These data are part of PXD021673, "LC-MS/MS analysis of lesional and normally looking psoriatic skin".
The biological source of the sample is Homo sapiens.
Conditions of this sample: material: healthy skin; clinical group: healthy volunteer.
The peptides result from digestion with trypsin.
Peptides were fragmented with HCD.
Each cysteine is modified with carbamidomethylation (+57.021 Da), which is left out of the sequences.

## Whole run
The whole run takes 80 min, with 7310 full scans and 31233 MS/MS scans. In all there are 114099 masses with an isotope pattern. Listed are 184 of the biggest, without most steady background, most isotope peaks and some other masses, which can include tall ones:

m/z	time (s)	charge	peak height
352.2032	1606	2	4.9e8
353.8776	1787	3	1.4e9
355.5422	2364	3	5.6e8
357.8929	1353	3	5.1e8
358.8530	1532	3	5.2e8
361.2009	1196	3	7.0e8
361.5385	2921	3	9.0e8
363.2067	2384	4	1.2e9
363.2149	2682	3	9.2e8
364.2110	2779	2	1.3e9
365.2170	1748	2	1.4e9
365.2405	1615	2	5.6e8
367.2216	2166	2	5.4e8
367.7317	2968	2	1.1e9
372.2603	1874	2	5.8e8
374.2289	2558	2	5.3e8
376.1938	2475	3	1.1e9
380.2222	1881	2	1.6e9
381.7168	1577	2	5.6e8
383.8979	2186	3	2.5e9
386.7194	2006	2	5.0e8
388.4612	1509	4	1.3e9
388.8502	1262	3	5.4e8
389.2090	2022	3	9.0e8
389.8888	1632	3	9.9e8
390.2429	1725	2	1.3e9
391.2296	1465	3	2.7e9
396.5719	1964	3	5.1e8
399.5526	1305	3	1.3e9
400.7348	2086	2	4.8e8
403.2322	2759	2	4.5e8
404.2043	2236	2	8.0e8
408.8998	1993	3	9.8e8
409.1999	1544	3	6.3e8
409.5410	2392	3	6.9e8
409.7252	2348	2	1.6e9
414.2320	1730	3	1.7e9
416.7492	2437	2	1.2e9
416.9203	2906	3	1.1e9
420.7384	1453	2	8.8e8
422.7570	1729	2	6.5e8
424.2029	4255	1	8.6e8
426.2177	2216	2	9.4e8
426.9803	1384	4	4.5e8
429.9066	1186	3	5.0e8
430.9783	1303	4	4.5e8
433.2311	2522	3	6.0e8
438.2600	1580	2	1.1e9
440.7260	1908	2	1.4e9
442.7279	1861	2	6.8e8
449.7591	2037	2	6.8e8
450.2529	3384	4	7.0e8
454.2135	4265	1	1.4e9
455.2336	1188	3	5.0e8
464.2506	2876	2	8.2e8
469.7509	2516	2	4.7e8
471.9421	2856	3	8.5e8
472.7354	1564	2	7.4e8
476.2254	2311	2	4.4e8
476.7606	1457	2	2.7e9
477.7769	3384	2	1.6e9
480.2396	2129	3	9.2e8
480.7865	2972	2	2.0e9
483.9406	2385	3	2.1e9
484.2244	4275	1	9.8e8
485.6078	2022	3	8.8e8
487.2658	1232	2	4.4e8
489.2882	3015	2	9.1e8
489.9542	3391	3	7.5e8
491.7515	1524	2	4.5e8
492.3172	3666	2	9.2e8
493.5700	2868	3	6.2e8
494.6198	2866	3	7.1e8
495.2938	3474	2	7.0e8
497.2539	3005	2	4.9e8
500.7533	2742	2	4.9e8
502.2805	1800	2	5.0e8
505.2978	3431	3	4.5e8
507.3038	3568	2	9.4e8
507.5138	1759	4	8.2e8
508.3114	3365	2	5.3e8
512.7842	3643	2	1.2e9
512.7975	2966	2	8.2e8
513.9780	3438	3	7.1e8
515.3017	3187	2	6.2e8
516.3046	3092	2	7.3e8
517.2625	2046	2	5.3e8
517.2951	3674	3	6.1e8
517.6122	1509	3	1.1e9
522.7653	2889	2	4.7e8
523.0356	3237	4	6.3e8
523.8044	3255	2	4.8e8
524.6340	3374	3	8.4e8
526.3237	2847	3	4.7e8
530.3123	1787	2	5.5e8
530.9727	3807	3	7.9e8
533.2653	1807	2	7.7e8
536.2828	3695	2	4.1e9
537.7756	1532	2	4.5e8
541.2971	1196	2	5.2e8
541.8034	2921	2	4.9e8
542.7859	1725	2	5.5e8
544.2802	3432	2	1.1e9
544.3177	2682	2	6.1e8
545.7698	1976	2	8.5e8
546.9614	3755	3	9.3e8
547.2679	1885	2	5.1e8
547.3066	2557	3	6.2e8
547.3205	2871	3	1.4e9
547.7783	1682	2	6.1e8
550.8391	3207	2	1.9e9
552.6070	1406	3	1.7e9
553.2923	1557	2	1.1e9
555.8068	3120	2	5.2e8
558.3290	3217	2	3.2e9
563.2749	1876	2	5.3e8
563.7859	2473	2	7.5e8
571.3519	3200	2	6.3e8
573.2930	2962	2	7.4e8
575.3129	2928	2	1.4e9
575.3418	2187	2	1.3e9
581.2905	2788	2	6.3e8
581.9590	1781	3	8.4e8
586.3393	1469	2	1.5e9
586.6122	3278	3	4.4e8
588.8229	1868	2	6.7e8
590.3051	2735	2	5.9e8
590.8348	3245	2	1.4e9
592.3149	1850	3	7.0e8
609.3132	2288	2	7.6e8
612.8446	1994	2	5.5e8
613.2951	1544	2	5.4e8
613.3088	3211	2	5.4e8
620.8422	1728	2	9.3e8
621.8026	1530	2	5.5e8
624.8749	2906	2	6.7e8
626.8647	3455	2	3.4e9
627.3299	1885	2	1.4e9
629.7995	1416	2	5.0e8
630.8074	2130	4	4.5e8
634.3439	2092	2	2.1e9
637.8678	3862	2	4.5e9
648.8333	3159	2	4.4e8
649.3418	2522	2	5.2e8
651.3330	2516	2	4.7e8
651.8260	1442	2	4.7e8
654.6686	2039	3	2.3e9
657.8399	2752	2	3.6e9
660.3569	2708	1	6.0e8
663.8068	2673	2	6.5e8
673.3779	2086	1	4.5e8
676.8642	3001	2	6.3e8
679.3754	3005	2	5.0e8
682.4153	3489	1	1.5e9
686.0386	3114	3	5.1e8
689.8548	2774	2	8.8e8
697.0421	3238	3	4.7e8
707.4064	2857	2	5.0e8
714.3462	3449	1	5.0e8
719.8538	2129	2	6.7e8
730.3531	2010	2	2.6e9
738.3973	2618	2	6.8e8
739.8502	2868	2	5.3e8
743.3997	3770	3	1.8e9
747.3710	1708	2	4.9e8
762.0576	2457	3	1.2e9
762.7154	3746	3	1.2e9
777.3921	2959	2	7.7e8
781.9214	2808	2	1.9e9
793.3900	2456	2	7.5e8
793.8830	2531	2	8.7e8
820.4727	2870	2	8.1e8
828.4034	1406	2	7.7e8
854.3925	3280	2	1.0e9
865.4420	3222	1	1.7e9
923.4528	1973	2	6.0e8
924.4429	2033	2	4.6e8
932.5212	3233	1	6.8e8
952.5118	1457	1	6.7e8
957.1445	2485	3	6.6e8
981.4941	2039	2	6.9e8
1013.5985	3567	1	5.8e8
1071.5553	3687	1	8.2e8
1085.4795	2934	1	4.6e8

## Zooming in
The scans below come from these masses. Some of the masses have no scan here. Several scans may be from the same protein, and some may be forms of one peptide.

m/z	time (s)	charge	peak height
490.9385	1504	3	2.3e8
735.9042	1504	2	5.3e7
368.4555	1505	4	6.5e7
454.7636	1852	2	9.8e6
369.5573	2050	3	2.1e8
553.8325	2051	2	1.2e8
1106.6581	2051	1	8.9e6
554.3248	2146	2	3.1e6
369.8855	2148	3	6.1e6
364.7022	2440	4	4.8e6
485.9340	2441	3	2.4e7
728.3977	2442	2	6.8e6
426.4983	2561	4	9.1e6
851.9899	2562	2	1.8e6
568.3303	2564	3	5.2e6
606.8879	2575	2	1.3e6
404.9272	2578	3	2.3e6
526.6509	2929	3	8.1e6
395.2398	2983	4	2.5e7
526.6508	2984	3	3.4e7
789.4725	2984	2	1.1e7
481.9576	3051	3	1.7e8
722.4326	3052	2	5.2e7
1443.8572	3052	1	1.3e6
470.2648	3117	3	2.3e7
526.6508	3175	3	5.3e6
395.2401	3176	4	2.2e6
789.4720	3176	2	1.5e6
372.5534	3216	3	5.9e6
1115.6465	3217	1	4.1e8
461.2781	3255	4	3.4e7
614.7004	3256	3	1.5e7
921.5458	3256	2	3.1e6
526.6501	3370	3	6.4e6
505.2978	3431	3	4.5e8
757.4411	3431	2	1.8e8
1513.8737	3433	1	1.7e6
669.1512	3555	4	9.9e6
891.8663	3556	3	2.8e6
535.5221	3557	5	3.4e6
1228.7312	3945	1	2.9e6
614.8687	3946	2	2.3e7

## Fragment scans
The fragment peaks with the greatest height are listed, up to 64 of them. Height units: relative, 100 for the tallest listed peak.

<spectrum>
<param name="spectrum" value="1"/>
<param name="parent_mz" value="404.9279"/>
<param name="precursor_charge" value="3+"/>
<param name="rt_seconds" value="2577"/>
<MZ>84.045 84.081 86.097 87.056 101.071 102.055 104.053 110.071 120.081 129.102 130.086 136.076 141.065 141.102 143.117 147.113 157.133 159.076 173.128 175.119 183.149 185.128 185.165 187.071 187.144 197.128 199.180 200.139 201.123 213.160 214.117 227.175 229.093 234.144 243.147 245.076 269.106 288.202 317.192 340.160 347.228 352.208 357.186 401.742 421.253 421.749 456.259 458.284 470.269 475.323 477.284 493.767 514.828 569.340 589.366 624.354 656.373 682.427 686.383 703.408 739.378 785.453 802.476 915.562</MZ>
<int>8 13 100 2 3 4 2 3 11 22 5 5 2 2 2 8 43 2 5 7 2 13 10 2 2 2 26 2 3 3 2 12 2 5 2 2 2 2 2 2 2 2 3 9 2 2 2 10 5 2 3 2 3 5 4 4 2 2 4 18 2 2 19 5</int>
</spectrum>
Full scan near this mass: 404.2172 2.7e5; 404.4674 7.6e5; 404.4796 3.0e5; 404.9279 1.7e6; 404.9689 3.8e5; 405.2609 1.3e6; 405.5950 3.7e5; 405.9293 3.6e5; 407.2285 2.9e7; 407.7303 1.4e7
Peaks accounted for: immonium L/I 86.097, a2 157.133, internal-LI-CO 199.180, y1-H2O 129.102, y7 802.476, y6 703.408, b2 185.128, immonium K-NH3 84.081, internal-LI 227.175, internal-LV-CO 185.165, y8^2 458.284, y7^2 401.742, y1 147.113, y2 234.144, internal-IS-CO 173.128, y8 915.562, internal-NNKI 470.269, y1-NH3 130.086, y5 589.366, y6-NH3 686.383, internal-LV 213.160, internal-IS 201.123, y9^2 514.828, internal-NNK 357.186, y6^2 352.208, immonium N 87.056, y3 347.228, y7-NH3 785.453, internal-VNNK 456.259, internal-NK 243.147, y4 475.323, internal-VN 214.117, internal-NN 229.093
Shortlist: {"ALILVNNKISK": "near certain"}
Source protein: Decorin (DCN, P07585)

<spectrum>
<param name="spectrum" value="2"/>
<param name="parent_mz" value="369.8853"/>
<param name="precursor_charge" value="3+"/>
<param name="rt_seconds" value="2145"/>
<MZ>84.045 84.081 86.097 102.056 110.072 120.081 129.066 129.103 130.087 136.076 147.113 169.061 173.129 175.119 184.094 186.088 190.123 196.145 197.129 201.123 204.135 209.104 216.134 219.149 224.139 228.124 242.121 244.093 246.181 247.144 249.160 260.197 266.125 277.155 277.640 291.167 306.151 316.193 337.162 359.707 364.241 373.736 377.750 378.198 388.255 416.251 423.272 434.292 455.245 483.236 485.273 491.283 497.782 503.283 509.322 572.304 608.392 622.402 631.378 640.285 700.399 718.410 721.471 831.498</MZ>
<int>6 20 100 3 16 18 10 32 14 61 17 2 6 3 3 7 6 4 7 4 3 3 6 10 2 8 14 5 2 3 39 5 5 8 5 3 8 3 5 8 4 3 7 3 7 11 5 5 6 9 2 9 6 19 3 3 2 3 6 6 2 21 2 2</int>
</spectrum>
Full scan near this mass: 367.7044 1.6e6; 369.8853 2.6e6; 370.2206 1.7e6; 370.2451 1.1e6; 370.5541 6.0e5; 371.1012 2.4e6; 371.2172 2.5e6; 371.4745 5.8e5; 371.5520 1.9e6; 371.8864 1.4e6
Peaks accounted for: immonium L/I 86.097, immonium Y 136.076, a2 249.160, y1-H2O 129.103, y6 718.410, immonium K-NH3 84.081, y4 503.283, y1 147.113, y1-NH3 130.087, y7^2 416.251, b2 277.155, y6^2 359.707, y3 388.255, internal-SK 216.134, y8^2 497.782, immonium Q-NH3 84.045, internal-LS-CO 173.129, y5 631.378, y2 260.197, internal-N[Deamidated]Q 244.093, internal-LS 201.123, y5^2 316.193, y7 831.498, y6-H2O 700.399, y4-H2O 485.273
Shortlist: {"LYLSKN[Deamidated]QLK": "very likely"}
Source protein: Decorin (DCN, P07585)

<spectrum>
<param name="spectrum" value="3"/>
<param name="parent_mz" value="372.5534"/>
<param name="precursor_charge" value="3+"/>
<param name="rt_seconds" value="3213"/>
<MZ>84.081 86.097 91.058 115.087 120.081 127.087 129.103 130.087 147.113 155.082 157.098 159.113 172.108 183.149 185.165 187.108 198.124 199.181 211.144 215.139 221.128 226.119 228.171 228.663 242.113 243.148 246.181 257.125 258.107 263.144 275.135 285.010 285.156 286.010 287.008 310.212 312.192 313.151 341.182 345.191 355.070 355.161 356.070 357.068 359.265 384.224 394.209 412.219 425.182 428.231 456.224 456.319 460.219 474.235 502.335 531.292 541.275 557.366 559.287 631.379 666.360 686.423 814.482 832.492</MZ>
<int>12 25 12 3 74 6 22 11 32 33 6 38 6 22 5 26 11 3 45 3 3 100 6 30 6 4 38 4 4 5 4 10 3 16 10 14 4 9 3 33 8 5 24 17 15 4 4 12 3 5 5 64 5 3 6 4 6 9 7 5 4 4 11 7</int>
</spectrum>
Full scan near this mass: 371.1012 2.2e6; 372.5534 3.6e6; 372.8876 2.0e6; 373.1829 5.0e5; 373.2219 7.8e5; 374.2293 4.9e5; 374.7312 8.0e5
Peaks accounted for: internal-PGA 226.119, immonium F 120.081, y4 456.319, internal-PL 211.144, y2 246.181, a2 159.113, internal-PG 155.082, y1 147.113, y4^2 228.663, b2 187.108, immonium L/I 86.097, internal-PL-CO 183.149, y1-H2O 129.103, y3 359.265, internal-PLV 310.212, immonium K-NH3 84.081, b5 412.219, y1-NH3 130.087, y8-H2O 814.482, y5 557.366, internal-SPGA 313.151, b6 559.287, y8 832.492, internal-PG-CO 127.087, internal-SPG 242.113, y2-H2O 228.171, b6-H2O 541.275, internal-TPL 312.192, y6-H2O 686.423, a5 384.224, b5-H2O 394.209, a6 531.292, internal-PGAFT 474.235, b4 341.182
Shortlist: {"VSPGAFTPLVK": "near certain"}
Source protein: Decorin (DCN, P07585)

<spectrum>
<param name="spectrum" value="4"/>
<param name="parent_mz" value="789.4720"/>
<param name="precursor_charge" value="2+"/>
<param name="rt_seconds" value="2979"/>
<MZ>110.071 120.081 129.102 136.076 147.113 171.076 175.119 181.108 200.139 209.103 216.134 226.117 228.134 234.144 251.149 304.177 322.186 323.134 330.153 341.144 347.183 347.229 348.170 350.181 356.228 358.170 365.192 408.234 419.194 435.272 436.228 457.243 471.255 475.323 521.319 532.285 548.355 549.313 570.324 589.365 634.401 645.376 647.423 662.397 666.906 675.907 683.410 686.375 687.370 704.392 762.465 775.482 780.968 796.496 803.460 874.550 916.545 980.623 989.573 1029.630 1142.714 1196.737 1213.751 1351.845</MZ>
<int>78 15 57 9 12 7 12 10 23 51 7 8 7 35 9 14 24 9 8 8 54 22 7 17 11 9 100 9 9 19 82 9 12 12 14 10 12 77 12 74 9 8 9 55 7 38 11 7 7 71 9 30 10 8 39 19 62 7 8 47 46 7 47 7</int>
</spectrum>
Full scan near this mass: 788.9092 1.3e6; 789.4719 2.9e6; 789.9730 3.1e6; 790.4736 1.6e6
Against scan 1, this peptide measures about 365.17 Da heavier. The peaks in common include that scan's y1, y2, y3, y4 and y5.
Peaks accounted for: b3 365.192, b4 436.228, immonium H 110.071, b5 549.313, y5 589.365, y6 704.392, y8 916.545, y1-H2O 129.102, b6 662.397, b3-H2O 347.183, internal-HA 209.103, y11 1213.751, y9 1029.630, y10 1142.714, y7 803.460, y12^2 675.907, y2 234.144, b7 775.482, internal-LHA 322.186, a2 200.139, y3 347.229, internal-LHAL 435.272, b8 874.550, a5 521.319, internal-N[Deamidated]NKI 471.255, y4 475.323, y1 147.113, internal-NKI 356.228, b5-NH3 532.285, internal-HA-CO 181.108, internal-N[Deamidated]NK 358.170, internal-LH 251.149, internal-VN[Deamidated]NK 457.243, a6 634.401, a4 408.234, b6-NH3 645.376, b9 989.573, b3-NH3 348.170, y12-H2O^2 666.906, y2-H2O 216.134, y6-H2O 686.375, y6-NH3 687.370, b2 228.134
Shortlist: {"NLHALILVN[Deamidated]NKISK": "near certain"}
Source protein: Decorin (DCN, P07585)

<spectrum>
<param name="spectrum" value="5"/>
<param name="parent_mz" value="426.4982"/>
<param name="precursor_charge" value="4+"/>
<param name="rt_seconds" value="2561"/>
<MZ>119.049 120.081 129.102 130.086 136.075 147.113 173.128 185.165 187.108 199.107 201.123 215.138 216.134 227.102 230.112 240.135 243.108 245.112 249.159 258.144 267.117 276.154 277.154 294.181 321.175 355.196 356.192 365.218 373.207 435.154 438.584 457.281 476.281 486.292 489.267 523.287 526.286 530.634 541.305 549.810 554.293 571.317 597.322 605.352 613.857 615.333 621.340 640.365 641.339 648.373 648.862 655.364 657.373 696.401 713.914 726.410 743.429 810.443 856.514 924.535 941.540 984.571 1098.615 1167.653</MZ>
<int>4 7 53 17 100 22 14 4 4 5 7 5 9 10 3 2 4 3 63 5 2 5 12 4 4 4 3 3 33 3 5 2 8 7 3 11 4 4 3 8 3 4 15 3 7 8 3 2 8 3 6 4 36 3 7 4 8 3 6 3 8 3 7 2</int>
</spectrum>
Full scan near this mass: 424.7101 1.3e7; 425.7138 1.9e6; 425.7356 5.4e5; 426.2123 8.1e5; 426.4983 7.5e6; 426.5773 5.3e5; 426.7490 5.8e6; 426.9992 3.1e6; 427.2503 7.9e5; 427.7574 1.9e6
Against scan 2, this peptide measures about 595.33 Da heavier. The peaks in common include scan 2's b2 and y1. Shifted by that mass, divided by the ion's charge: scan 2's y4 to 1098.615 (y9 here), y5^2 to 613.857 (y10^2 here), y6^2 to 657.373 (y11^2 here), y7^2 to 713.914 (y12^2 here).
Peaks accounted for: immonium Y 136.075, a2 249.159, y1-H2O 129.102, y11^2 657.373, y3 373.207, y1 147.113, y1-NH3 130.086, y5-H2O 597.322, internal-LS-CO 173.128, b2 277.154, internal-PE 227.102, internal-SK 216.134, y5 615.333, y6 743.429, y12^3 476.281, y9^2 549.810, y12^2 713.914, y10^2 613.857, y4 486.292, y9 1098.615, internal-LS 201.123, y11-NH3^2 648.862, y7 856.514, y2-H2O 258.144, internal-PE-CO 199.107, y11^3 438.584, y2 276.154, b5-H2O^2 294.181, internal-NQ 243.108, y13^3 530.634, y3-H2O 355.196, y3^2 187.108, internal-NQL 356.192, y8 984.571, y11-H2O^2 648.373
Shortlist: {"LYLSKNQLKELPEK": "near certain"}
Source protein: Decorin (DCN, P07585)

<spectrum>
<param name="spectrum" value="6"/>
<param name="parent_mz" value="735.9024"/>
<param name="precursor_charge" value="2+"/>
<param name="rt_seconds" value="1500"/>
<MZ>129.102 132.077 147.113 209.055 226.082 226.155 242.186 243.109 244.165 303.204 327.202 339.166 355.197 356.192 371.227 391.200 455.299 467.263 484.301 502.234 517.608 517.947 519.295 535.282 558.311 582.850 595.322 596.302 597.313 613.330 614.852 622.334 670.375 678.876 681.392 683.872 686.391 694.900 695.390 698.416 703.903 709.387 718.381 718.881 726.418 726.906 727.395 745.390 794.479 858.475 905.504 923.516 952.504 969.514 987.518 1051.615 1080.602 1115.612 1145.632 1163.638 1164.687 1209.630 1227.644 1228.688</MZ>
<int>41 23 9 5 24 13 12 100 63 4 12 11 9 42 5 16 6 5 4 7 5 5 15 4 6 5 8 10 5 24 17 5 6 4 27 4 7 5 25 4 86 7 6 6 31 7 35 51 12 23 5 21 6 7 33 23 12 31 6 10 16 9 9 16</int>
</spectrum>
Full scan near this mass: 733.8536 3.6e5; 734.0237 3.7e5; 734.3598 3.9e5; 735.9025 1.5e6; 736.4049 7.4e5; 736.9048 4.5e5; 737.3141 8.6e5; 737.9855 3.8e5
Peaks accounted for: b2 243.109, precursor-CH4SO^2 703.903, y2 244.165, y6 745.390, b3 356.192, y1-H2O 129.102, precursor-NH3^2 727.395, y8 987.518, y9 1115.612, b6 726.418, y6-CH4SO 681.392, b5 613.330, b2-NH3 226.082, y7 858.475, y9-CH4SO 1051.615, y8-CH4SO 923.516, y10^2 614.852, y10 1228.688, y3 391.200, y4 519.295, y2-H2O 226.155, y7-CH4SO 794.479, internal-LK 242.186, b9 1080.602, y3-CH4SO 327.202, b3-NH3 339.166, b5-NH3 596.302, b10-CH4SO 1163.638, b6-NH3^2 355.197, b10 1227.644, y1 147.113, b10-H2O 1209.630, b5-H2O 595.322, b6-NH3 709.387, internal-PEKM[Oxidation] 502.234, y8-H2O 969.514, b8 952.504, y9^2 558.311, y4-CH4SO 455.299, b4-NH3 467.263, internal-LKE 371.227, y10-CH4SO^2 582.850, y11^2 678.876, a6 698.416
Shortlist: {"NQLKELPEKM[Oxidation]PK": "near certain"}
Source protein: Decorin (DCN, P07585)

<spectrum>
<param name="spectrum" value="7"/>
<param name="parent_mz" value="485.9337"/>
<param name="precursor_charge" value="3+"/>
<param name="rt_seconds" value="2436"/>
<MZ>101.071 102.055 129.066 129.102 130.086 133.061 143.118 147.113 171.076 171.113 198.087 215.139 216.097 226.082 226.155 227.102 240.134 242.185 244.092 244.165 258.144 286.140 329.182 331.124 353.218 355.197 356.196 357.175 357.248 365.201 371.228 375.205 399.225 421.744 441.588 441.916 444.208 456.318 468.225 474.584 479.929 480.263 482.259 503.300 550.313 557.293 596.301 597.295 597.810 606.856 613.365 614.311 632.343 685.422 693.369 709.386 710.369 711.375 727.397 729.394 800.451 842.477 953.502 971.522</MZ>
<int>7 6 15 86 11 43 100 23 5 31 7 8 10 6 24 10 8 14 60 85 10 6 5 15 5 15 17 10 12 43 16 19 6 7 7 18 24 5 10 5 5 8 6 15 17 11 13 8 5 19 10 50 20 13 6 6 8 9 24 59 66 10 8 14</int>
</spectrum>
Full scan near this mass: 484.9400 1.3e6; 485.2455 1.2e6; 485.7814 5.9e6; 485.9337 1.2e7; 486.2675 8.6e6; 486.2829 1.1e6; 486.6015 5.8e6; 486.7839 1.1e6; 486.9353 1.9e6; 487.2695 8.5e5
Peaks accounted for: y1-H2O 129.102, y2 244.165, b2 244.092, y6 729.394, b5 614.311, y6^2 365.201, y2-H2O 226.155, b6 727.397, y1 147.113, y5 632.343, y10^2 606.856, y3 375.205, y9^2 550.313, y6-H2O^2 356.196, internal-LKE 371.228, b6-H2O^2 355.197, y4 503.300, internal-LK 242.185, y8 971.522, b5-H2O 596.301, y1-NH3 130.086, a2 216.097, internal-KE 258.144, internal-PE 227.102, y7 842.477, b3 357.175, b6-NH3 710.369, precursor-NH3^3 480.263, internal-KE-H2O 240.134, immonium Q 101.071, y7^2 421.744, b6-H2O 709.386, immonium E 102.055, b2-H2O 226.082, a3 329.182, internal-LKE-H2O 353.218, precursor-H2O^3 479.929, b10-H2O^2 597.810
Shortlist: {"N[Deamidated]QLKELPEKMPK": "likely", "NQ[Deamidated]LKELPEKMPK": "long shot"}
Localization is not certain.
Source protein: Decorin (DCN, P07585)

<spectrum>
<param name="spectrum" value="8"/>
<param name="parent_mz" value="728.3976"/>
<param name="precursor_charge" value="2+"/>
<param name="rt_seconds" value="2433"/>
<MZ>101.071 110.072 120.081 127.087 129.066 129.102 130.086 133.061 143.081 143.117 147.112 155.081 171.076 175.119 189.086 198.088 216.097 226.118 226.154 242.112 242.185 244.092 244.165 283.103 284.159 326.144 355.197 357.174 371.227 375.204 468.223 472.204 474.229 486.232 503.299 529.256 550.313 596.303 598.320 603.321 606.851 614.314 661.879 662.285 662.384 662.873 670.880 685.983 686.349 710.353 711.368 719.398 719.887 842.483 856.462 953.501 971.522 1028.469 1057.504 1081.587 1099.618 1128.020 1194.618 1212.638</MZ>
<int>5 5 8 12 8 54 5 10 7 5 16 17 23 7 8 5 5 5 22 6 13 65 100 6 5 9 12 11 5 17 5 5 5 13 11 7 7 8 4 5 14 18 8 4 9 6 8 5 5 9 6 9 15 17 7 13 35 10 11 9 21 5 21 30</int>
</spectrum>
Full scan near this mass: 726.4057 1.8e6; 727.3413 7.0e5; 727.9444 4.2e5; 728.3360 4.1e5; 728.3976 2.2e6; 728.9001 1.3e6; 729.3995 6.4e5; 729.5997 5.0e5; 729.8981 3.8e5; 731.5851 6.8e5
Relative to scan 6, the neutral mass is about 15.01 Da lighter. The peaks in common include that scan's y1 and y2. Moved by the same mass: scan 6's b10 to 1212.638.
Peaks accounted for: y2 244.165, b2 244.092, y1-H2O 129.102, y8 971.522, b10 1212.638, y2-H2O 226.154, y9 1099.618, b10-H2O 1194.618, b5 614.314, y3 375.204, y7 842.483, y1 147.112, precursor-NH3^2 719.887, y10^2 606.851, internal-LK 242.185, b8 953.501, b6-H2O^2 355.197, b3 357.174, y4 503.299, y11-H2O^2 13C 662.384, precursor-H2O^2 719.398, b9 1081.587, y11-H2O^2 661.879, b5-H2O 596.303, y11^2 670.880, y9^2 550.313, immonium Q 101.071, internal-LKE 371.227, a2 216.097, y1-NH3 130.086
Shortlist: {"N[Deamidated]QLKELPEKMPK": "very likely"}
Source protein: Decorin (DCN, P07585)

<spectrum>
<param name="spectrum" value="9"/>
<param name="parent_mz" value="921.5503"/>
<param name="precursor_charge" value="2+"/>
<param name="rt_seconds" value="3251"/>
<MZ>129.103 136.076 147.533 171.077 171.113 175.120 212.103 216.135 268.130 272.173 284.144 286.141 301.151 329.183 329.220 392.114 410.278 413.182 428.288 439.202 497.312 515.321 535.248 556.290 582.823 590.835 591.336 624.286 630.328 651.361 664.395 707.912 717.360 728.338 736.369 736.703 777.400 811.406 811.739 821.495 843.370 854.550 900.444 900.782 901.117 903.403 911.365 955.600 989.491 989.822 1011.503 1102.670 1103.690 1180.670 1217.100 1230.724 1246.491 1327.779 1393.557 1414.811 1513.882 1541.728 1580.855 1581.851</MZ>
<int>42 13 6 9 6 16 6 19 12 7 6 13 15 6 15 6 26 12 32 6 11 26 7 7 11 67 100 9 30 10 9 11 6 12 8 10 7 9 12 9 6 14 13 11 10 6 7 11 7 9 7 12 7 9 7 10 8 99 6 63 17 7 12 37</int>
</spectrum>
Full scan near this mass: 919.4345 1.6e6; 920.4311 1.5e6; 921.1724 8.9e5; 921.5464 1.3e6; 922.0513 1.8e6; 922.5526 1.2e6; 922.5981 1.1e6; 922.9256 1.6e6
Peaks accounted for: b12-NH3^2 591.336, y12 1327.779, y13 1414.811, b4 428.288, b4-H2O 410.278, b5 515.321, internal-SK 216.135, y14 1513.882, y1 175.120, b3 329.220, y7 854.550, y9 1102.670, y13^2 707.912, b5-H2O 497.312, y8 955.600, y11 1230.724, b12-H2O 1180.670, y12^2 664.395, y15^2 821.495
Shortlist: {"ISKVSPGAFTPLVKLER": "near certain"}
Source protein: Decorin (DCN, P07585)

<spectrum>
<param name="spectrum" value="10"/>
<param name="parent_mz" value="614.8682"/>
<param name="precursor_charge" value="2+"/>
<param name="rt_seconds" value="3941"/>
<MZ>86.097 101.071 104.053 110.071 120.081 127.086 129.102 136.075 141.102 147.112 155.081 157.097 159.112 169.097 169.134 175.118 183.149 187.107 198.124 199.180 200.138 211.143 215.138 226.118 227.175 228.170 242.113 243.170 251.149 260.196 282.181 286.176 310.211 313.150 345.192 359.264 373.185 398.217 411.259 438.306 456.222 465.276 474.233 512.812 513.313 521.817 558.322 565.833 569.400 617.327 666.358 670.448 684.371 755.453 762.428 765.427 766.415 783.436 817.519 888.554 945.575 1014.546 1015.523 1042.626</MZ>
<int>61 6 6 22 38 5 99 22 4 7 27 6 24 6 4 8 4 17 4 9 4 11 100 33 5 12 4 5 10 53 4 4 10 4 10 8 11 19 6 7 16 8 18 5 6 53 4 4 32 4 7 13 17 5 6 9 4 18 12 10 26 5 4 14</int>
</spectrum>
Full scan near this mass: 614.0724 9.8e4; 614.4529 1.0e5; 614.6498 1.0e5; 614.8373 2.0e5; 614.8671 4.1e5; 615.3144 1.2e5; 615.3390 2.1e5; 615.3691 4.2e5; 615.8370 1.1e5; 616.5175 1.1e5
Relative to scan 3, this peptide measures about 113.08 Da heavier. The peaks in common include scan 3's b2. Moved by the same mass: scan 3's y1 to 260.196 (y2 here), y2 to 359.264 (y3 here), y4 to 569.400 (y5 here), y5 to 670.448 (y6 here), y8 to 945.575 (y9 here).
Peaks accounted for: immonium L/I 86.097, y10^2 521.817, y2 260.196, immonium F 120.081, internal-PGA 226.118, y5 569.400, y9 945.575, a2 159.112, internal-PGAFT 474.233, b2 187.107, y10 1042.626, y6 670.448, y7 817.519, internal-PGAF 373.185, internal-PLV 310.211, y8 888.554, y3 359.264, internal-PLVK 438.306, b2-H2O 169.097, internal-TPLV 411.259, y2-NH3 243.170, y10-H2O^2 512.812, internal-SPG 242.113, internal-SPGA 313.150
Shortlist: {"VSPGAFTPLVKL": "near certain"}
Source protein: Decorin (DCN, P07585)

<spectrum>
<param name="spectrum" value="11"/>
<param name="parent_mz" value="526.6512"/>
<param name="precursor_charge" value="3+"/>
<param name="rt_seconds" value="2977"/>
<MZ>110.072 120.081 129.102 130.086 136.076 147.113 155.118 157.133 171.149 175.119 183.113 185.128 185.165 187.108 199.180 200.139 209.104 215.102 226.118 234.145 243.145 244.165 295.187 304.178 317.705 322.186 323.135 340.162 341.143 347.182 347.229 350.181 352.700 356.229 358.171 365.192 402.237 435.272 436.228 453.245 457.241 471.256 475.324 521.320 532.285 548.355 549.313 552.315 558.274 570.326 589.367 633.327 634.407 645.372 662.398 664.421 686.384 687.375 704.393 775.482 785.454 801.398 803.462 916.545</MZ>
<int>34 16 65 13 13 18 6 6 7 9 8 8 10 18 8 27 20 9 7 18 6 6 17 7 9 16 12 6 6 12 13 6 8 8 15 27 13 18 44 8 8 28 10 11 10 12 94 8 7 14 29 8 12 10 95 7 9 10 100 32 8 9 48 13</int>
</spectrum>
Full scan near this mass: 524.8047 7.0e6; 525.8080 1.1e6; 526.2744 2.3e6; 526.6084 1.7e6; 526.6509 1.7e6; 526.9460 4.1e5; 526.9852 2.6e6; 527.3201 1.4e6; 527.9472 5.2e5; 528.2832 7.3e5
The same neutral mass as scan 4, in a different charge state and at about the same time. Shared peaks include scan 4's y1, y2, y3, y4, y5, y6, y7 and y8.
Peaks accounted for: y6 704.393, b6 662.398, b5 549.313, y1-H2O 129.102, y7 803.462, b4 436.228, immonium H 110.072, b7 775.482, y5 589.367, internal-N[Deamidated]NKI 471.256, b3 365.192, a2 200.139, internal-HA 209.104, internal-LHAL 435.272, internal-VN[Deamidated]-CO 187.108, y1 147.113, y2 234.145, y5^2 295.187, internal-LHA 322.186, internal-N[Deamidated]NK 358.171, y8 916.545, y3 347.229, y1-NH3 130.086, y7^2 402.237, a6 634.407, b3-H2O 347.182, a5 521.320, y4 475.324, b5-NH3 532.285, b6-NH3 645.372, internal-VN[Deamidated] 215.102, y6-H2O 686.384, y6^2 352.700, y7-H2O 785.454, internal-NKI 356.229, internal-AL 185.128, b10^2 552.315, internal-VN[Deamidated]NK 457.241, internal-NK 243.145, internal-AL-CO 157.133
Shortlist: {"NLHALILVN[Deamidated]NKISK": "near certain"}
Source protein: Decorin (DCN, P07585)

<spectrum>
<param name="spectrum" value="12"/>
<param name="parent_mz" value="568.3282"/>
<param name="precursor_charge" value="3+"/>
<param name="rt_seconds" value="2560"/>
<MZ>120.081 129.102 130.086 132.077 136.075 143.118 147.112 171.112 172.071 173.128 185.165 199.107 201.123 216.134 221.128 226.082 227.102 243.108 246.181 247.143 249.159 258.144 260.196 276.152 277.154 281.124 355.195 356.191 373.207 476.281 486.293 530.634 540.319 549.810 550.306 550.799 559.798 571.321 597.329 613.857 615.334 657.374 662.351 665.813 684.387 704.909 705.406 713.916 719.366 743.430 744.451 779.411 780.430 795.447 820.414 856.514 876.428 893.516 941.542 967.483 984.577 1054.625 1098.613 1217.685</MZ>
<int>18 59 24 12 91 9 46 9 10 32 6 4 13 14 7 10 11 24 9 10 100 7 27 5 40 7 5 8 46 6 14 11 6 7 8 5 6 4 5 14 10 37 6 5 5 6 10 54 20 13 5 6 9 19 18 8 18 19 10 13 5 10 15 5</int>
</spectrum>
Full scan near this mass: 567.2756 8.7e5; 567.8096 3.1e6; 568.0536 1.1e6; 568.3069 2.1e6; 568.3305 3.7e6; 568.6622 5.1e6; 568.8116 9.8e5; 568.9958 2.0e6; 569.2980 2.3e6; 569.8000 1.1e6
Same neutral mass as scan 5, in a different charge state and at about the same time. The peaks in common include scan 5's y8, y9, y9^2, y10^2, y11^2, y12^2, y12^3 and y13^3.
Peaks accounted for: a2 249.159, immonium Y 136.075, y1-H2O 129.102, y12^2 713.916, y1 147.112, y3 373.207, b2 277.154, y11^2 657.374, internal-LS-CO 173.128, internal-NQ 243.108, y1-NH3 130.086, y13^2 795.447, y9 1098.613, y10^2 613.857, internal-SK 216.134, y4 486.293, y6 743.430, internal-LS 201.123, internal-PE 227.102, y13^3 530.634, y5 615.334, b12-H2O^2 705.406, internal-NQL 356.191, y7 856.514, y9^2 549.810, y2-H2O 258.144, y12^3 476.281, y12-H2O^2 704.909, y3-H2O 355.195, b10 1217.685, y2 276.152, y5-H2O 597.329, y8 984.577, internal-PE-CO 199.107
Shortlist: {"LYLSKNQLKELPEK": "near certain"}
Source protein: Decorin (DCN, P07585)

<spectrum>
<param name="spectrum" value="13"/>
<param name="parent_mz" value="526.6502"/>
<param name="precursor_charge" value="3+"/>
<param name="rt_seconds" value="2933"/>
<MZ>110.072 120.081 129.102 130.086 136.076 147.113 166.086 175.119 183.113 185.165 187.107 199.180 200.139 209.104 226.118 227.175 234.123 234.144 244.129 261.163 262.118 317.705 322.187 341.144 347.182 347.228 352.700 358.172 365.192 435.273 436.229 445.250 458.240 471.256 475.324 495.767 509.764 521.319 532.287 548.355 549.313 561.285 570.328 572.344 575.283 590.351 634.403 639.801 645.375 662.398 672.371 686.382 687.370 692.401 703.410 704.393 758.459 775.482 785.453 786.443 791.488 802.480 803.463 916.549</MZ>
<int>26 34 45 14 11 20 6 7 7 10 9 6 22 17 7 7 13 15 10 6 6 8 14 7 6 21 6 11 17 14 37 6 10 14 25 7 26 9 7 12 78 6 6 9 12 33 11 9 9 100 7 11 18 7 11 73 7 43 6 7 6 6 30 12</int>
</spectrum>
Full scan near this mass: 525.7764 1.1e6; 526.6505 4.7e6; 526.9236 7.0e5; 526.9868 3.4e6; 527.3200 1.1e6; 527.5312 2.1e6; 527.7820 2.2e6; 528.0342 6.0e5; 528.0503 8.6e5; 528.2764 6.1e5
The same neutral mass as scan 4, in a different charge state. A modification may sit on another residue here, which would move the fragments between the two sites. Recurring here: scan 4's b7, y1, y2, y3, y4, y6, y7 and y8.
Peaks accounted for: b6 662.398, b5 549.313, y6 704.393, y1-H2O 129.102, b7 775.482, b4 436.229, y5 590.351, y7 803.463, immonium H 110.072, y4 475.324, a2 200.139, y3 347.228, y1 147.113, y6-NH3 687.370, b3 365.192, internal-HA 209.104, y2 234.144, internal-LHA 322.187, internal-NN[Deamidated]KI 471.256, internal-LHAL 435.273, y1-NH3 130.086, y8 916.549, a6 634.403, internal-NN[Deamidated]K 358.172, y6-H2O 686.382, internal-N[Deamidated]K 244.129, y5-H2O 572.344, b6-NH3 645.375, a5 521.319, internal-LI 227.175, b5-NH3 532.287, b7-NH3 758.459, internal-LI-CO 199.180, b3-H2O 347.182, y7-H2O 785.453, y6^2 352.700
Shortlist: {"NLHALILVNN[Deamidated]KISK": "very likely"}
Source protein: Decorin (DCN, P07585)

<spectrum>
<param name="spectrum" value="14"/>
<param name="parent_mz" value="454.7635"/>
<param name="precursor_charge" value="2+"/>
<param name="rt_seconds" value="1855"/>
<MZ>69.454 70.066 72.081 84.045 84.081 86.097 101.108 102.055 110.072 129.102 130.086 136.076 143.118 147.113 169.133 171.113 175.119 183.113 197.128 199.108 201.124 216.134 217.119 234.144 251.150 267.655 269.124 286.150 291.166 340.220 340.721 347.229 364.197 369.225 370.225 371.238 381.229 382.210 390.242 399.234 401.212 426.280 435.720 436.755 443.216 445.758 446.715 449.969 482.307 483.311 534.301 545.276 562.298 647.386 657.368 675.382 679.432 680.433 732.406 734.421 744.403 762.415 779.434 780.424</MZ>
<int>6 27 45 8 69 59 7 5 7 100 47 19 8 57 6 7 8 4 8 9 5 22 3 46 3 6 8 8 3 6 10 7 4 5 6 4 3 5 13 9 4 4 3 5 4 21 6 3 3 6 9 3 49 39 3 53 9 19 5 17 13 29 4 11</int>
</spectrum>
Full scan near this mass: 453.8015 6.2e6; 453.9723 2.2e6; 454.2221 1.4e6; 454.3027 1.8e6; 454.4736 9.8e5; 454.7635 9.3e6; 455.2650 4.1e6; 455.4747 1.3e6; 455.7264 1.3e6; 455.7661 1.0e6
Peaks accounted for: y1-H2O 129.102, immonium K-NH3 84.081, immonium L/I 86.097, y1 147.113, b5 675.382, b4 562.298, y1-NH3 130.086, y2 234.144, a5 647.386, b6 762.415, y2-H2O 216.134, precursor-H2O^2 445.758, immonium Y 136.076, a6 734.421, y6^2 390.242, b6-H2O 744.403, b3 399.234, a4 534.301, b2 286.150, b2-NH3 269.124, immonium E-H2O 84.045, y3 347.229, immonium K 101.108, a1 102.055, b3-NH3 382.210, internal-LS 201.124, internal-LS-H2O 183.113, a3 371.238, y2-NH3 217.119, b5-H2O 657.368, b4-NH3 545.276
Shortlist: {"ERLYLSK": "near certain"}
Source protein: Decorin (DCN, P07585)

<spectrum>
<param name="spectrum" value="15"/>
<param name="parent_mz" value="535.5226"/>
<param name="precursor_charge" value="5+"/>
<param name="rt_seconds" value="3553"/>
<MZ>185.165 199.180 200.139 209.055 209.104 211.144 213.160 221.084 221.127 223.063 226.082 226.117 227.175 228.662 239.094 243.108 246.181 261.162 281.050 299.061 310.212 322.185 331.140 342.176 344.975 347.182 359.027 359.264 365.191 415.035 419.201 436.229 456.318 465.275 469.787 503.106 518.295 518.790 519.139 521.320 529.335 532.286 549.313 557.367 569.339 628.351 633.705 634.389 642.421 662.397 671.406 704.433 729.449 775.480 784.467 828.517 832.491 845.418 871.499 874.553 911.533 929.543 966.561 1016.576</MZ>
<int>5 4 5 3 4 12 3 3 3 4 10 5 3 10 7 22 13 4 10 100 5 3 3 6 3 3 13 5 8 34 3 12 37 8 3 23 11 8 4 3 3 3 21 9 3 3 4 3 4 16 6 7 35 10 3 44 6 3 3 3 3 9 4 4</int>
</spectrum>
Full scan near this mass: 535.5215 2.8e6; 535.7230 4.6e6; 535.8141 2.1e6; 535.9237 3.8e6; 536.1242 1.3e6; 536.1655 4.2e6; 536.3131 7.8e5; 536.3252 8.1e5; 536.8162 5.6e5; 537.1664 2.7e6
Against scan 3, the neutral mass is about 1557.94 Da heavier. Recurring here: that scan's y2, y3, y4, y4^2, y5 and y8.
Peaks accounted for: y4 456.318, b5 549.313, b6 662.397, y2 246.181, b4 436.229, y4^2 228.662, b7 775.480, y9 929.543, y5 557.367, b3 365.191, y9^2 465.275, y6 704.433, y8 832.491, y19^3 671.406, internal-PLV 310.212, y3 359.264, a2 200.139, internal-PGA 226.117, y10 1016.576, b18^3 633.705, internal-LHA 322.185, b3-H2O 347.182, b8 874.553, a5 521.320, b5-NH3 532.286, y9-H2O 911.533, b4-NH3 419.201
Shortlist: {"NLHALILVNNKISKVSPGAFTPLVK": "near certain"}
Source protein: Decorin (DCN, P07585)

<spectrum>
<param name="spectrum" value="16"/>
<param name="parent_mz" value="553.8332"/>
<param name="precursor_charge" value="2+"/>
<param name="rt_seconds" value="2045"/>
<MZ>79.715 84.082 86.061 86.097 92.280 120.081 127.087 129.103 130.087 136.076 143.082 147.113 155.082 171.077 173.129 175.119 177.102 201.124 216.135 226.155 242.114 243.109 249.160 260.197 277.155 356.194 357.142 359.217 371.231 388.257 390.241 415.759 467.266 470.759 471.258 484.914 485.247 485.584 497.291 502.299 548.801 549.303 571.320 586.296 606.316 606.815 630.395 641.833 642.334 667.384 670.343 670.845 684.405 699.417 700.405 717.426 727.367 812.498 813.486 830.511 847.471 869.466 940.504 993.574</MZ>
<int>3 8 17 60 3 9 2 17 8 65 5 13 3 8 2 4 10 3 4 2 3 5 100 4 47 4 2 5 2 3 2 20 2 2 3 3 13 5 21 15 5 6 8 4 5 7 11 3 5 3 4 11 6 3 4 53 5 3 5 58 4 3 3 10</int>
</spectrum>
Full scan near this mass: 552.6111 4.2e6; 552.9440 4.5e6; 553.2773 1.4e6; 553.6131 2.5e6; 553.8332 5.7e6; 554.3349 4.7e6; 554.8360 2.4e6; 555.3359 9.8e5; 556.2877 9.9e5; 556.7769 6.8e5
Against scan 2, the neutral mass is about 0.98 Da lighter. The peaks in common include that scan's b2, y1, y2 and y3. Shifted by that mass, divided by the ion's charge: scan 2's y4 to 502.299, y5 to 630.395, y6 to 717.426, y6^2 to 359.217, y7 to 830.511.
Peaks accounted for: a2 249.160, immonium Y 136.076, immonium L/I 86.097, y7 830.511, y6 717.426, b2 277.155, y8^2 497.291, y7^2 415.759, y1-H2O 129.103, y4 502.299, y1 147.113, y5 630.395, y8 993.574, immonium K-NH3 84.082, y1-NH3 130.087, y7-NH3 813.486, internal-NQ 243.109, y6^2 359.217, y6-NH3 700.405, internal-NQL 356.194, y2 260.197, b7 847.471, internal-SK 216.135, y3 388.257, y7-H2O 812.498, internal-LS 201.124, y6-H2O 699.417, b3 390.241, internal-LS-CO 173.129, y3-NH3 371.231
Shortlist: {"LYLSKNQLK": "near certain"}
Source protein: Decorin (DCN, P07585)

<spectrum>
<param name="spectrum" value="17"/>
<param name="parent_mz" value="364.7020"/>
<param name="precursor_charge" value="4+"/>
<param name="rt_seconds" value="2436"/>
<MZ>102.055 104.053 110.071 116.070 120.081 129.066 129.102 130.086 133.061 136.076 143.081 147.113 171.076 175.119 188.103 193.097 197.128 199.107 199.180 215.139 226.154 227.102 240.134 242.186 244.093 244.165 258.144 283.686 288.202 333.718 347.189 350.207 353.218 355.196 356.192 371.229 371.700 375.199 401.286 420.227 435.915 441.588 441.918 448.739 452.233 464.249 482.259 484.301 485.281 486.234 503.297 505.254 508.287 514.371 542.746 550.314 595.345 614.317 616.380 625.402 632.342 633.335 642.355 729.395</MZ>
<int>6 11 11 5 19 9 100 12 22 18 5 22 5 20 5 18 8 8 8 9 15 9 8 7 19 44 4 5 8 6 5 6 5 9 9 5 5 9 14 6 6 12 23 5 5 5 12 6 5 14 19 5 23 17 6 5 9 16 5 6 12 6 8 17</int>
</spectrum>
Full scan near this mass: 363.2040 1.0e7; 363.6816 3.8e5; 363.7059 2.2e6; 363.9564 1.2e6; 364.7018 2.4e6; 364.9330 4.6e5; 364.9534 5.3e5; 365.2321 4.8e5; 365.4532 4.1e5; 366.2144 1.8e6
Same neutral mass as scan 8, at another charge and at about the same time. The peaks in common include that scan's b2, b5, y1, y2, y3, y4 and y9^2.
Peaks accounted for: y1-H2O 129.102, y2 244.165, y1 147.113, b2 244.093, y4 503.297, y6 729.395, b5 614.317, y2-H2O 226.154, internal-PEKM 486.234, y5 632.342, y1-NH3 130.086, immonium M 104.053, y3 375.199, y6-H2O^2 356.192, b6-H2O^2 355.196, immonium E 102.055, y9^2 550.314, internal-LKE 371.229, internal-LKE-H2O 353.218
Shortlist: {"N[Deamidated]QLKELPEKMPK": "likely", "NQ[Deamidated]LKELPEKMPK": "long shot"}
Localization is not certain.
Source protein: Decorin (DCN, P07585)

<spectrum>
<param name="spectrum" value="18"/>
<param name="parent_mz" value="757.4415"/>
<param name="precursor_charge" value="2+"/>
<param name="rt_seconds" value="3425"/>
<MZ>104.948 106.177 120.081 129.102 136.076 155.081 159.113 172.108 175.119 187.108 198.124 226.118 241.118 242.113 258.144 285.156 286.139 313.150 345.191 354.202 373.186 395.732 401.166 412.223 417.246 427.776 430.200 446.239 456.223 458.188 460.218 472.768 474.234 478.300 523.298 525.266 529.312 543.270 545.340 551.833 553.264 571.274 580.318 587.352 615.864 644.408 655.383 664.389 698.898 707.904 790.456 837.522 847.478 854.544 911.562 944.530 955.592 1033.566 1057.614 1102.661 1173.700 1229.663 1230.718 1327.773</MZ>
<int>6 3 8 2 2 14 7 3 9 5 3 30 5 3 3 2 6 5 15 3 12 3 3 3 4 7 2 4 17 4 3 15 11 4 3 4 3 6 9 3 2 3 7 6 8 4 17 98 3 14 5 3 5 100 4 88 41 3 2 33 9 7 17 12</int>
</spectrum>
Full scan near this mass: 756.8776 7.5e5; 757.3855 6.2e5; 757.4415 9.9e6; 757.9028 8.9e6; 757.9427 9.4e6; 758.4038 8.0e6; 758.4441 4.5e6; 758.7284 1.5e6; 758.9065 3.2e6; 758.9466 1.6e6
Relative to scan 10, the neutral mass is about 285.15 Da heavier. Recurring here: scan 10's b2. Shifted by that mass: that scan's y2 to 545.340 (y4 here), y3 to 644.408 (y5 here), y5 to 854.544 (y7 here), y6 to 955.592 (y8 here), y7 to 1102.661 (y9 here).
Peaks accounted for: y7 854.544, y12^2 664.389, y8 955.592, y9 1102.661, internal-PGA 226.118, y11 1230.718, y12-H2O^2 655.383, y13^2 707.904, internal-PG 155.081, y12 1327.773, internal-PGAF 373.186, internal-PGAFT 474.234, y1 175.119, y10 1173.700, y4 545.340, immonium F 120.081, y11^2 615.864, y7^2 427.776, a2 159.113, y10^2 587.352, b2 187.108, internal-SPGA 313.150, y3 417.246, y8^2 478.300, y5 644.408, b5 412.223, y13-H2O^2 698.898, internal-SPG 242.113, y7-NH3 837.522, y9^2 551.833
Shortlist: {"VSPGAFTPLVKLER": "near certain"}
Source protein: Decorin (DCN, P07585)

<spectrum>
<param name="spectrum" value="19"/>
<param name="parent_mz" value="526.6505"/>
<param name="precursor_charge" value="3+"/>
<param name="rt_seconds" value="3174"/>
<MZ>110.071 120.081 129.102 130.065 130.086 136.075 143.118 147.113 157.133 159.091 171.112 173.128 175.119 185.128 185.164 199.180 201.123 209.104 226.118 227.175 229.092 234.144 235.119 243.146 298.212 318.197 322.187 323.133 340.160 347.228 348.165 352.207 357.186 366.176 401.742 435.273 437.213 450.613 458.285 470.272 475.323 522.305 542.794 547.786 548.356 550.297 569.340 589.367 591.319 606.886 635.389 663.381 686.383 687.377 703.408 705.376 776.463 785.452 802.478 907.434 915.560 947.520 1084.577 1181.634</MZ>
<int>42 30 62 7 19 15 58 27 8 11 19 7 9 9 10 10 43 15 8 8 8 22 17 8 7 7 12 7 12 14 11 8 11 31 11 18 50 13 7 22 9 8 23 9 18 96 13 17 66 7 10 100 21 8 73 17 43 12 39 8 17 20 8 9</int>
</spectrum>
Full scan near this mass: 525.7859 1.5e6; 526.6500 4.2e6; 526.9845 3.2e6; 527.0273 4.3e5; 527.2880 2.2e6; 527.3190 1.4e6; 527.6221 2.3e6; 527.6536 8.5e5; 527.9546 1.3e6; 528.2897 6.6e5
Same neutral mass as scan 4, in a different charge state, but 3 min later. A modification may sit on another residue here, which would move the fragments between the two sites. Recurring here: that scan's y1, y2, y3, y4 and y5.
Peaks accounted for: b6 663.381, b5 550.297, y6 703.408, y1-H2O 129.102, b4 437.213, b7 776.463, a2 201.123, immonium H 110.071, y7 802.478, b3 366.176, y1 147.113, y2 234.144, internal-NNKI 470.272, y6-NH3 686.383, y1-NH3 130.086, internal-LHAL 435.273, y8 915.560, y5 589.367, internal-HA 209.104, y3 347.228, y12^3 450.613, internal-LHA 322.187, y7-NH3 785.452, internal-NNK 357.186, b3-H2O 348.165, y7^2 401.742, internal-LI-CO 199.180, a6 635.389, y4 475.323, internal-AL 185.128, internal-NN 229.092, a5 522.305, internal-AL-CO 157.133, y6^2 352.207, internal-LI 227.175, internal-NK 243.146, y8^2 458.285, y11^2 606.886, internal-ALI 298.212
Shortlist: {"N[Deamidated]LHALILVNNKISK": "near certain"}
Source protein: Decorin (DCN, P07585)

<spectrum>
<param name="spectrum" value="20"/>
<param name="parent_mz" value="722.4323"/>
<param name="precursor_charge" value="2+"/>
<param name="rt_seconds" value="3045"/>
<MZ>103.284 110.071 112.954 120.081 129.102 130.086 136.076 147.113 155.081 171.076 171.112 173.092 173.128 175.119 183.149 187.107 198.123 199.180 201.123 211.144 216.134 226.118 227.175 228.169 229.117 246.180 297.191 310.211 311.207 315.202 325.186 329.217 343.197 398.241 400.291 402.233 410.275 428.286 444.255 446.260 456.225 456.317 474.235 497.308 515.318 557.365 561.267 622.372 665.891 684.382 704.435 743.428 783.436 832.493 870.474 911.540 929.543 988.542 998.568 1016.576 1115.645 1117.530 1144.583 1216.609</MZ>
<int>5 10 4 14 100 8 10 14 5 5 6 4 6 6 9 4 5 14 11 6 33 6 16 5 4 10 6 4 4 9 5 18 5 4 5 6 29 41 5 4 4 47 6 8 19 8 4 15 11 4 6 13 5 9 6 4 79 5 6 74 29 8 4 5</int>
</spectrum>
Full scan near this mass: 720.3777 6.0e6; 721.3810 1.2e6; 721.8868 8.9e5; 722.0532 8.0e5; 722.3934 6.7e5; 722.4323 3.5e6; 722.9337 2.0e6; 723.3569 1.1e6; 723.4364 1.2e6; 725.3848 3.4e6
Compared with scan 3, this peptide measures about 328.21 Da heavier. Recurring here: scan 3's y1, y2, y4, y5 and y8. Moved by the same mass: scan 3's b2 to 515.318 (b5 here).
Peaks accounted for: y1-H2O 129.102, y9 929.543, y10 1016.576, y4 456.317, b4 428.286, internal-SK 216.134, b4-H2O 410.275, y11 1115.645, b5 515.318, b3 329.217, y12^2 622.372, y1 147.113, immonium F 120.081, b2 201.123, y13^2 665.891, y2 246.180, internal-SKV 315.202, y8 832.493, internal-PL-CO 183.149, b5-H2O 497.308, y5 557.365, y1-NH3 130.086, internal-SKVS 402.233, y10-H2O 998.568, internal-PL 211.144, internal-PGA 226.118, y6 704.435, internal-SKV-H2O 297.191, b9-NH3 870.474, internal-PGAFT 474.235, a2 173.128, b10 988.542, internal-SK-H2O 198.123, b9^2 444.255, y2-H2O 228.169, a4 400.291, internal-PG 155.081, internal-PLV 310.211, b3-H2O 311.207, y9-H2O 911.540, internal-VS 187.107
Shortlist: {"ISKVSPGAFTPLVK": "near certain"}
Source protein: Decorin (DCN, P07585)

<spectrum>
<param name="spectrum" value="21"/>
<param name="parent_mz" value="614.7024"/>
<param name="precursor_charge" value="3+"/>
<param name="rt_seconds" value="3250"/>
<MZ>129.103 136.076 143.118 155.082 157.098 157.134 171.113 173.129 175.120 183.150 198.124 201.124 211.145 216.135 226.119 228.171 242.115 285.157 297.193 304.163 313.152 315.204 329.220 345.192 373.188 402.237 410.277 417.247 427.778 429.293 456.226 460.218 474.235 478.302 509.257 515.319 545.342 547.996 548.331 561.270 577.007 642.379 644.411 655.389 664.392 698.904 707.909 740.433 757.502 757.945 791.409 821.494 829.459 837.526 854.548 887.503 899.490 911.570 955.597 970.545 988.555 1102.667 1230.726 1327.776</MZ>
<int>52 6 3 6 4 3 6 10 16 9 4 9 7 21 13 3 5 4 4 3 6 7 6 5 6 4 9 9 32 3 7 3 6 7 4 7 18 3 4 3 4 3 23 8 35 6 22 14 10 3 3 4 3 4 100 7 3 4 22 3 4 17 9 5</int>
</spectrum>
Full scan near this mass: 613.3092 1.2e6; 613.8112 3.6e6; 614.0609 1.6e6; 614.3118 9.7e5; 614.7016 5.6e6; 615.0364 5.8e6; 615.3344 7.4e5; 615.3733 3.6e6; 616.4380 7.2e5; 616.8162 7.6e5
The same neutral mass as scan 9, at another charge and at about the same time. Recurring here: scan 9's y7, y8, y9, y11, y12, y12^2, y13^2 and y15^2.
Peaks accounted for: y7 854.548, y12^2 664.392, y7^2 427.778, y5 644.411, y8 955.597, y13^2 707.909, internal-SK 216.135, y4 545.342, y9 1102.667, y1 175.120, b8 740.433, internal-PGA 226.119, y6 757.502, a2 173.129, b4-H2O 410.277, b2 201.124, internal-PL-CO 183.150, y3 417.247, y11 1230.726, y12-H2O^2 655.389, internal-SKV 315.204, b9 887.503, internal-PL 211.145, y8^2 478.302, b5 515.319, internal-PGAF 373.188, internal-PG 155.082, internal-SPGA 313.152, b3 329.220, internal-PGAFT 474.235, y13-H2O^2 698.904, y12 1327.776, internal-SPG 242.115, internal-SKV-H2O 297.193, internal-SKVS 402.237, internal-SK-H2O 198.124, y15^2 821.494, y7-NH3 837.526, y16^3 577.007, y15^3 13C 548.331, b10 988.555, y15^3 547.996, b10-H2O 970.545, y2 304.163, internal-KV 228.171
Shortlist: {"ISKVSPGAFTPLVKLER": "near certain"}
Source protein: Decorin (DCN, P07585)

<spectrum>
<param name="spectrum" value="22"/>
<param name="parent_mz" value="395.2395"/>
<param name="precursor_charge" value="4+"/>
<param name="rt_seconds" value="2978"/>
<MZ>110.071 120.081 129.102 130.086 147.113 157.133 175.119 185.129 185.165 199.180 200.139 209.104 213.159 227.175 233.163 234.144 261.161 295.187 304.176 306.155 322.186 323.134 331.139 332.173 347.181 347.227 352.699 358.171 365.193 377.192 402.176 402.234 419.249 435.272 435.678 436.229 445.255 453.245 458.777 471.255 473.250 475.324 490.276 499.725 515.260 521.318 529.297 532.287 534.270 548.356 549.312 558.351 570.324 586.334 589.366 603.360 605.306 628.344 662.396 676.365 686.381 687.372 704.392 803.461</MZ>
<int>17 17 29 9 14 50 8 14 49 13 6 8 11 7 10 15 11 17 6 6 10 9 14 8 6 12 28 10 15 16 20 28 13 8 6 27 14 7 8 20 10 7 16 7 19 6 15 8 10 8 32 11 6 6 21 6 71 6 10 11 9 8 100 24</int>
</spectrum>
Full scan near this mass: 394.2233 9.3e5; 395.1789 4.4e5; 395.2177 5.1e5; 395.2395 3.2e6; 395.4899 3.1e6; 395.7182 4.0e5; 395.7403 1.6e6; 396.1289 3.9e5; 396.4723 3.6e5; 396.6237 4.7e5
The same neutral mass as scan 13, in a different charge state. A modification may sit on another residue here, which would move the fragments between the two sites. Recurring here: that scan's b6, y1, y2, y3, y4, y6, y6^2 and y7.
Peaks accounted for: y6 704.392, internal-AL-CO 157.133, internal-LV-CO 185.165, b5 549.312, y1-H2O 129.102, y6^2 352.699, y7^2 402.234, b4 436.229, y7 803.461, y5 589.366, internal-N[Deamidated]NKI 471.255, immonium H 110.071, y5^2 295.187, b3 365.193, y2 234.144, internal-AL 185.129, y1 147.113, internal-LI-CO 199.180, y3 347.227, internal-LV 213.159, internal-N[Deamidated]NK 358.171, b6 662.396, internal-LHA 322.186, y1-NH3 130.086, y6-H2O 686.381, y6-NH3 687.372, b5-NH3 532.287, internal-LHAL 435.272, internal-HA 209.104, y8^2 458.777, y4 475.324, internal-LI 227.175, a5 521.318, b3-H2O 347.181, a2 200.139
Shortlist: {"NLHALILVN[Deamidated]NKISK": "near certain"}
Source protein: Decorin (DCN, P07585)

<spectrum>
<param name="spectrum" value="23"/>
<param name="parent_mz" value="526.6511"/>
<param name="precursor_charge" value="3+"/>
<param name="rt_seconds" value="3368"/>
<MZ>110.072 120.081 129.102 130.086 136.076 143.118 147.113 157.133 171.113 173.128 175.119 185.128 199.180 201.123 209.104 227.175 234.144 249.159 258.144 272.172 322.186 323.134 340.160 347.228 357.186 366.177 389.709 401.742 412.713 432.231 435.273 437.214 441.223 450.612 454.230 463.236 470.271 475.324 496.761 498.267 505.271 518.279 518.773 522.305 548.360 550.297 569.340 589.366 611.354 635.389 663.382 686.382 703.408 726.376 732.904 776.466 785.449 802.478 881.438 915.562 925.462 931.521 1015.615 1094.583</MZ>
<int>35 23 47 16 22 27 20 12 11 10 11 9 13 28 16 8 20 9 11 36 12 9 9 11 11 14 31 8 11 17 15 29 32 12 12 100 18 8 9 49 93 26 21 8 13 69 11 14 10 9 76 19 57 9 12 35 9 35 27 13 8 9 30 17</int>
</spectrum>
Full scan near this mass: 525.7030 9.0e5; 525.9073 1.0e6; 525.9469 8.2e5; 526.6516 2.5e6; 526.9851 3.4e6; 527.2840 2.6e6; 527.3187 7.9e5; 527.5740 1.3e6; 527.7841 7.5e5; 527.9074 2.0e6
Same precursor as scan 11, but 7 min later. A modification may sit on another residue here, which would move the fragments between the two sites. Recurring here: that scan's y1, y2, y3, y4 and y5.
Peaks accounted for: b6 663.382, b5 550.297, y6 703.408, y1-H2O 129.102, immonium H 110.072, y7 802.478, b7 776.466, b4 437.214, a2 201.123, y1 147.113, y2 234.144, y6-NH3 686.382, internal-NNKI 470.271, y1-NH3 130.086, internal-LHAL 435.273, y5 589.366, b3 366.177, y8 915.562, internal-LHA 322.186, y12^3 450.612, y3 347.228, internal-NNK 357.186, a6 635.389, y7-NH3 785.449, y4 475.324, y7^2 401.742, a5 522.305
Shortlist: {"N[Deamidated]LHALILVNNKISK": "near certain"}
Source protein: Decorin (DCN, P07585)

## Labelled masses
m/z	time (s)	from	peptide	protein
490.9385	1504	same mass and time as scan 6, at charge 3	NQLKELPEKM[Oxidation]PK	DCN
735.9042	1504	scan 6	NQLKELPEKM[Oxidation]PK	DCN
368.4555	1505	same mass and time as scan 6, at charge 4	NQLKELPEKM[Oxidation]PK	DCN
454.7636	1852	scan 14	ERLYLSK	DCN
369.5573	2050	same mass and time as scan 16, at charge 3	LYLSKNQLK	DCN
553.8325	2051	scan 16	LYLSKNQLK	DCN
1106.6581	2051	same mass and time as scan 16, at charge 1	LYLSKNQLK	DCN
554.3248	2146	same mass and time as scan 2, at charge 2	LYLSKN[Deamidated]QLK	DCN
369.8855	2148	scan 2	LYLSKN[Deamidated]QLK	DCN
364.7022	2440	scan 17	N[Deamidated]QLKELPEKMPK (site uncertain)	DCN
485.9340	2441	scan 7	N[Deamidated]QLKELPEKMPK (site uncertain)	DCN
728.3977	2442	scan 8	N[Deamidated]QLKELPEKMPK	DCN
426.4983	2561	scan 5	LYLSKNQLKELPEK	DCN
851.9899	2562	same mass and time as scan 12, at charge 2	LYLSKNQLKELPEK	DCN
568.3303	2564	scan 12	LYLSKNQLKELPEK	DCN
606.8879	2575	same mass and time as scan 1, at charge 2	ALILVNNKISK	DCN
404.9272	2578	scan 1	ALILVNNKISK	DCN
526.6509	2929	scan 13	NLHALILVNN[Deamidated]KISK	DCN
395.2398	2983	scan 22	NLHALILVN[Deamidated]NKISK	DCN
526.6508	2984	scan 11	NLHALILVN[Deamidated]NKISK	DCN
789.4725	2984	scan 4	NLHALILVN[Deamidated]NKISK	DCN
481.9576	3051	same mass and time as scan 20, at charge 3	ISKVSPGAFTPLVK	DCN
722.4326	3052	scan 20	ISKVSPGAFTPLVK	DCN
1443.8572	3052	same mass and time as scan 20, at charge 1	ISKVSPGAFTPLVK	DCN
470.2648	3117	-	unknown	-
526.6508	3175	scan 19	N[Deamidated]LHALILVNNKISK	DCN
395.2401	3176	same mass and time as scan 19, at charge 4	N[Deamidated]LHALILVNNKISK	DCN
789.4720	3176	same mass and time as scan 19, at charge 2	N[Deamidated]LHALILVNNKISK	DCN
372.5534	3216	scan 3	VSPGAFTPLVK	DCN
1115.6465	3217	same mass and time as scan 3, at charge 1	VSPGAFTPLVK	DCN
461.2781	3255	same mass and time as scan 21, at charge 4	ISKVSPGAFTPLVKLER	DCN
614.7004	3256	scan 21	ISKVSPGAFTPLVKLER	DCN
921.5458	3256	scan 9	ISKVSPGAFTPLVKLER	DCN
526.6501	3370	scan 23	N[Deamidated]LHALILVNNKISK	DCN
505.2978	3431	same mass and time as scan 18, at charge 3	VSPGAFTPLVKLER	DCN
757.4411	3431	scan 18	VSPGAFTPLVKLER	DCN
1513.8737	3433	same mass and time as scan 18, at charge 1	VSPGAFTPLVKLER	DCN
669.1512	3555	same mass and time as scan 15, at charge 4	NLHALILVNNKISKVSPGAFTPLVK	DCN
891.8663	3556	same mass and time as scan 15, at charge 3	NLHALILVNNKISKVSPGAFTPLVK	DCN
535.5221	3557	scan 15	NLHALILVNNKISKVSPGAFTPLVK	DCN
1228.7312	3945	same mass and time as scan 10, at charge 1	VSPGAFTPLVKL	DCN
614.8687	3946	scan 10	VSPGAFTPLVKL	DCN

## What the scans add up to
- Scans 1, 2, 3, 4, 5, 6, 7, 8, 9, 10, 11, 12, 13, 14, 15, 16, 17, 18, 19, 20, 21, 22 and 23: 12 peptides of Decorin (DCN, P07585). These scans cover residues 106-150 of its 359 residues.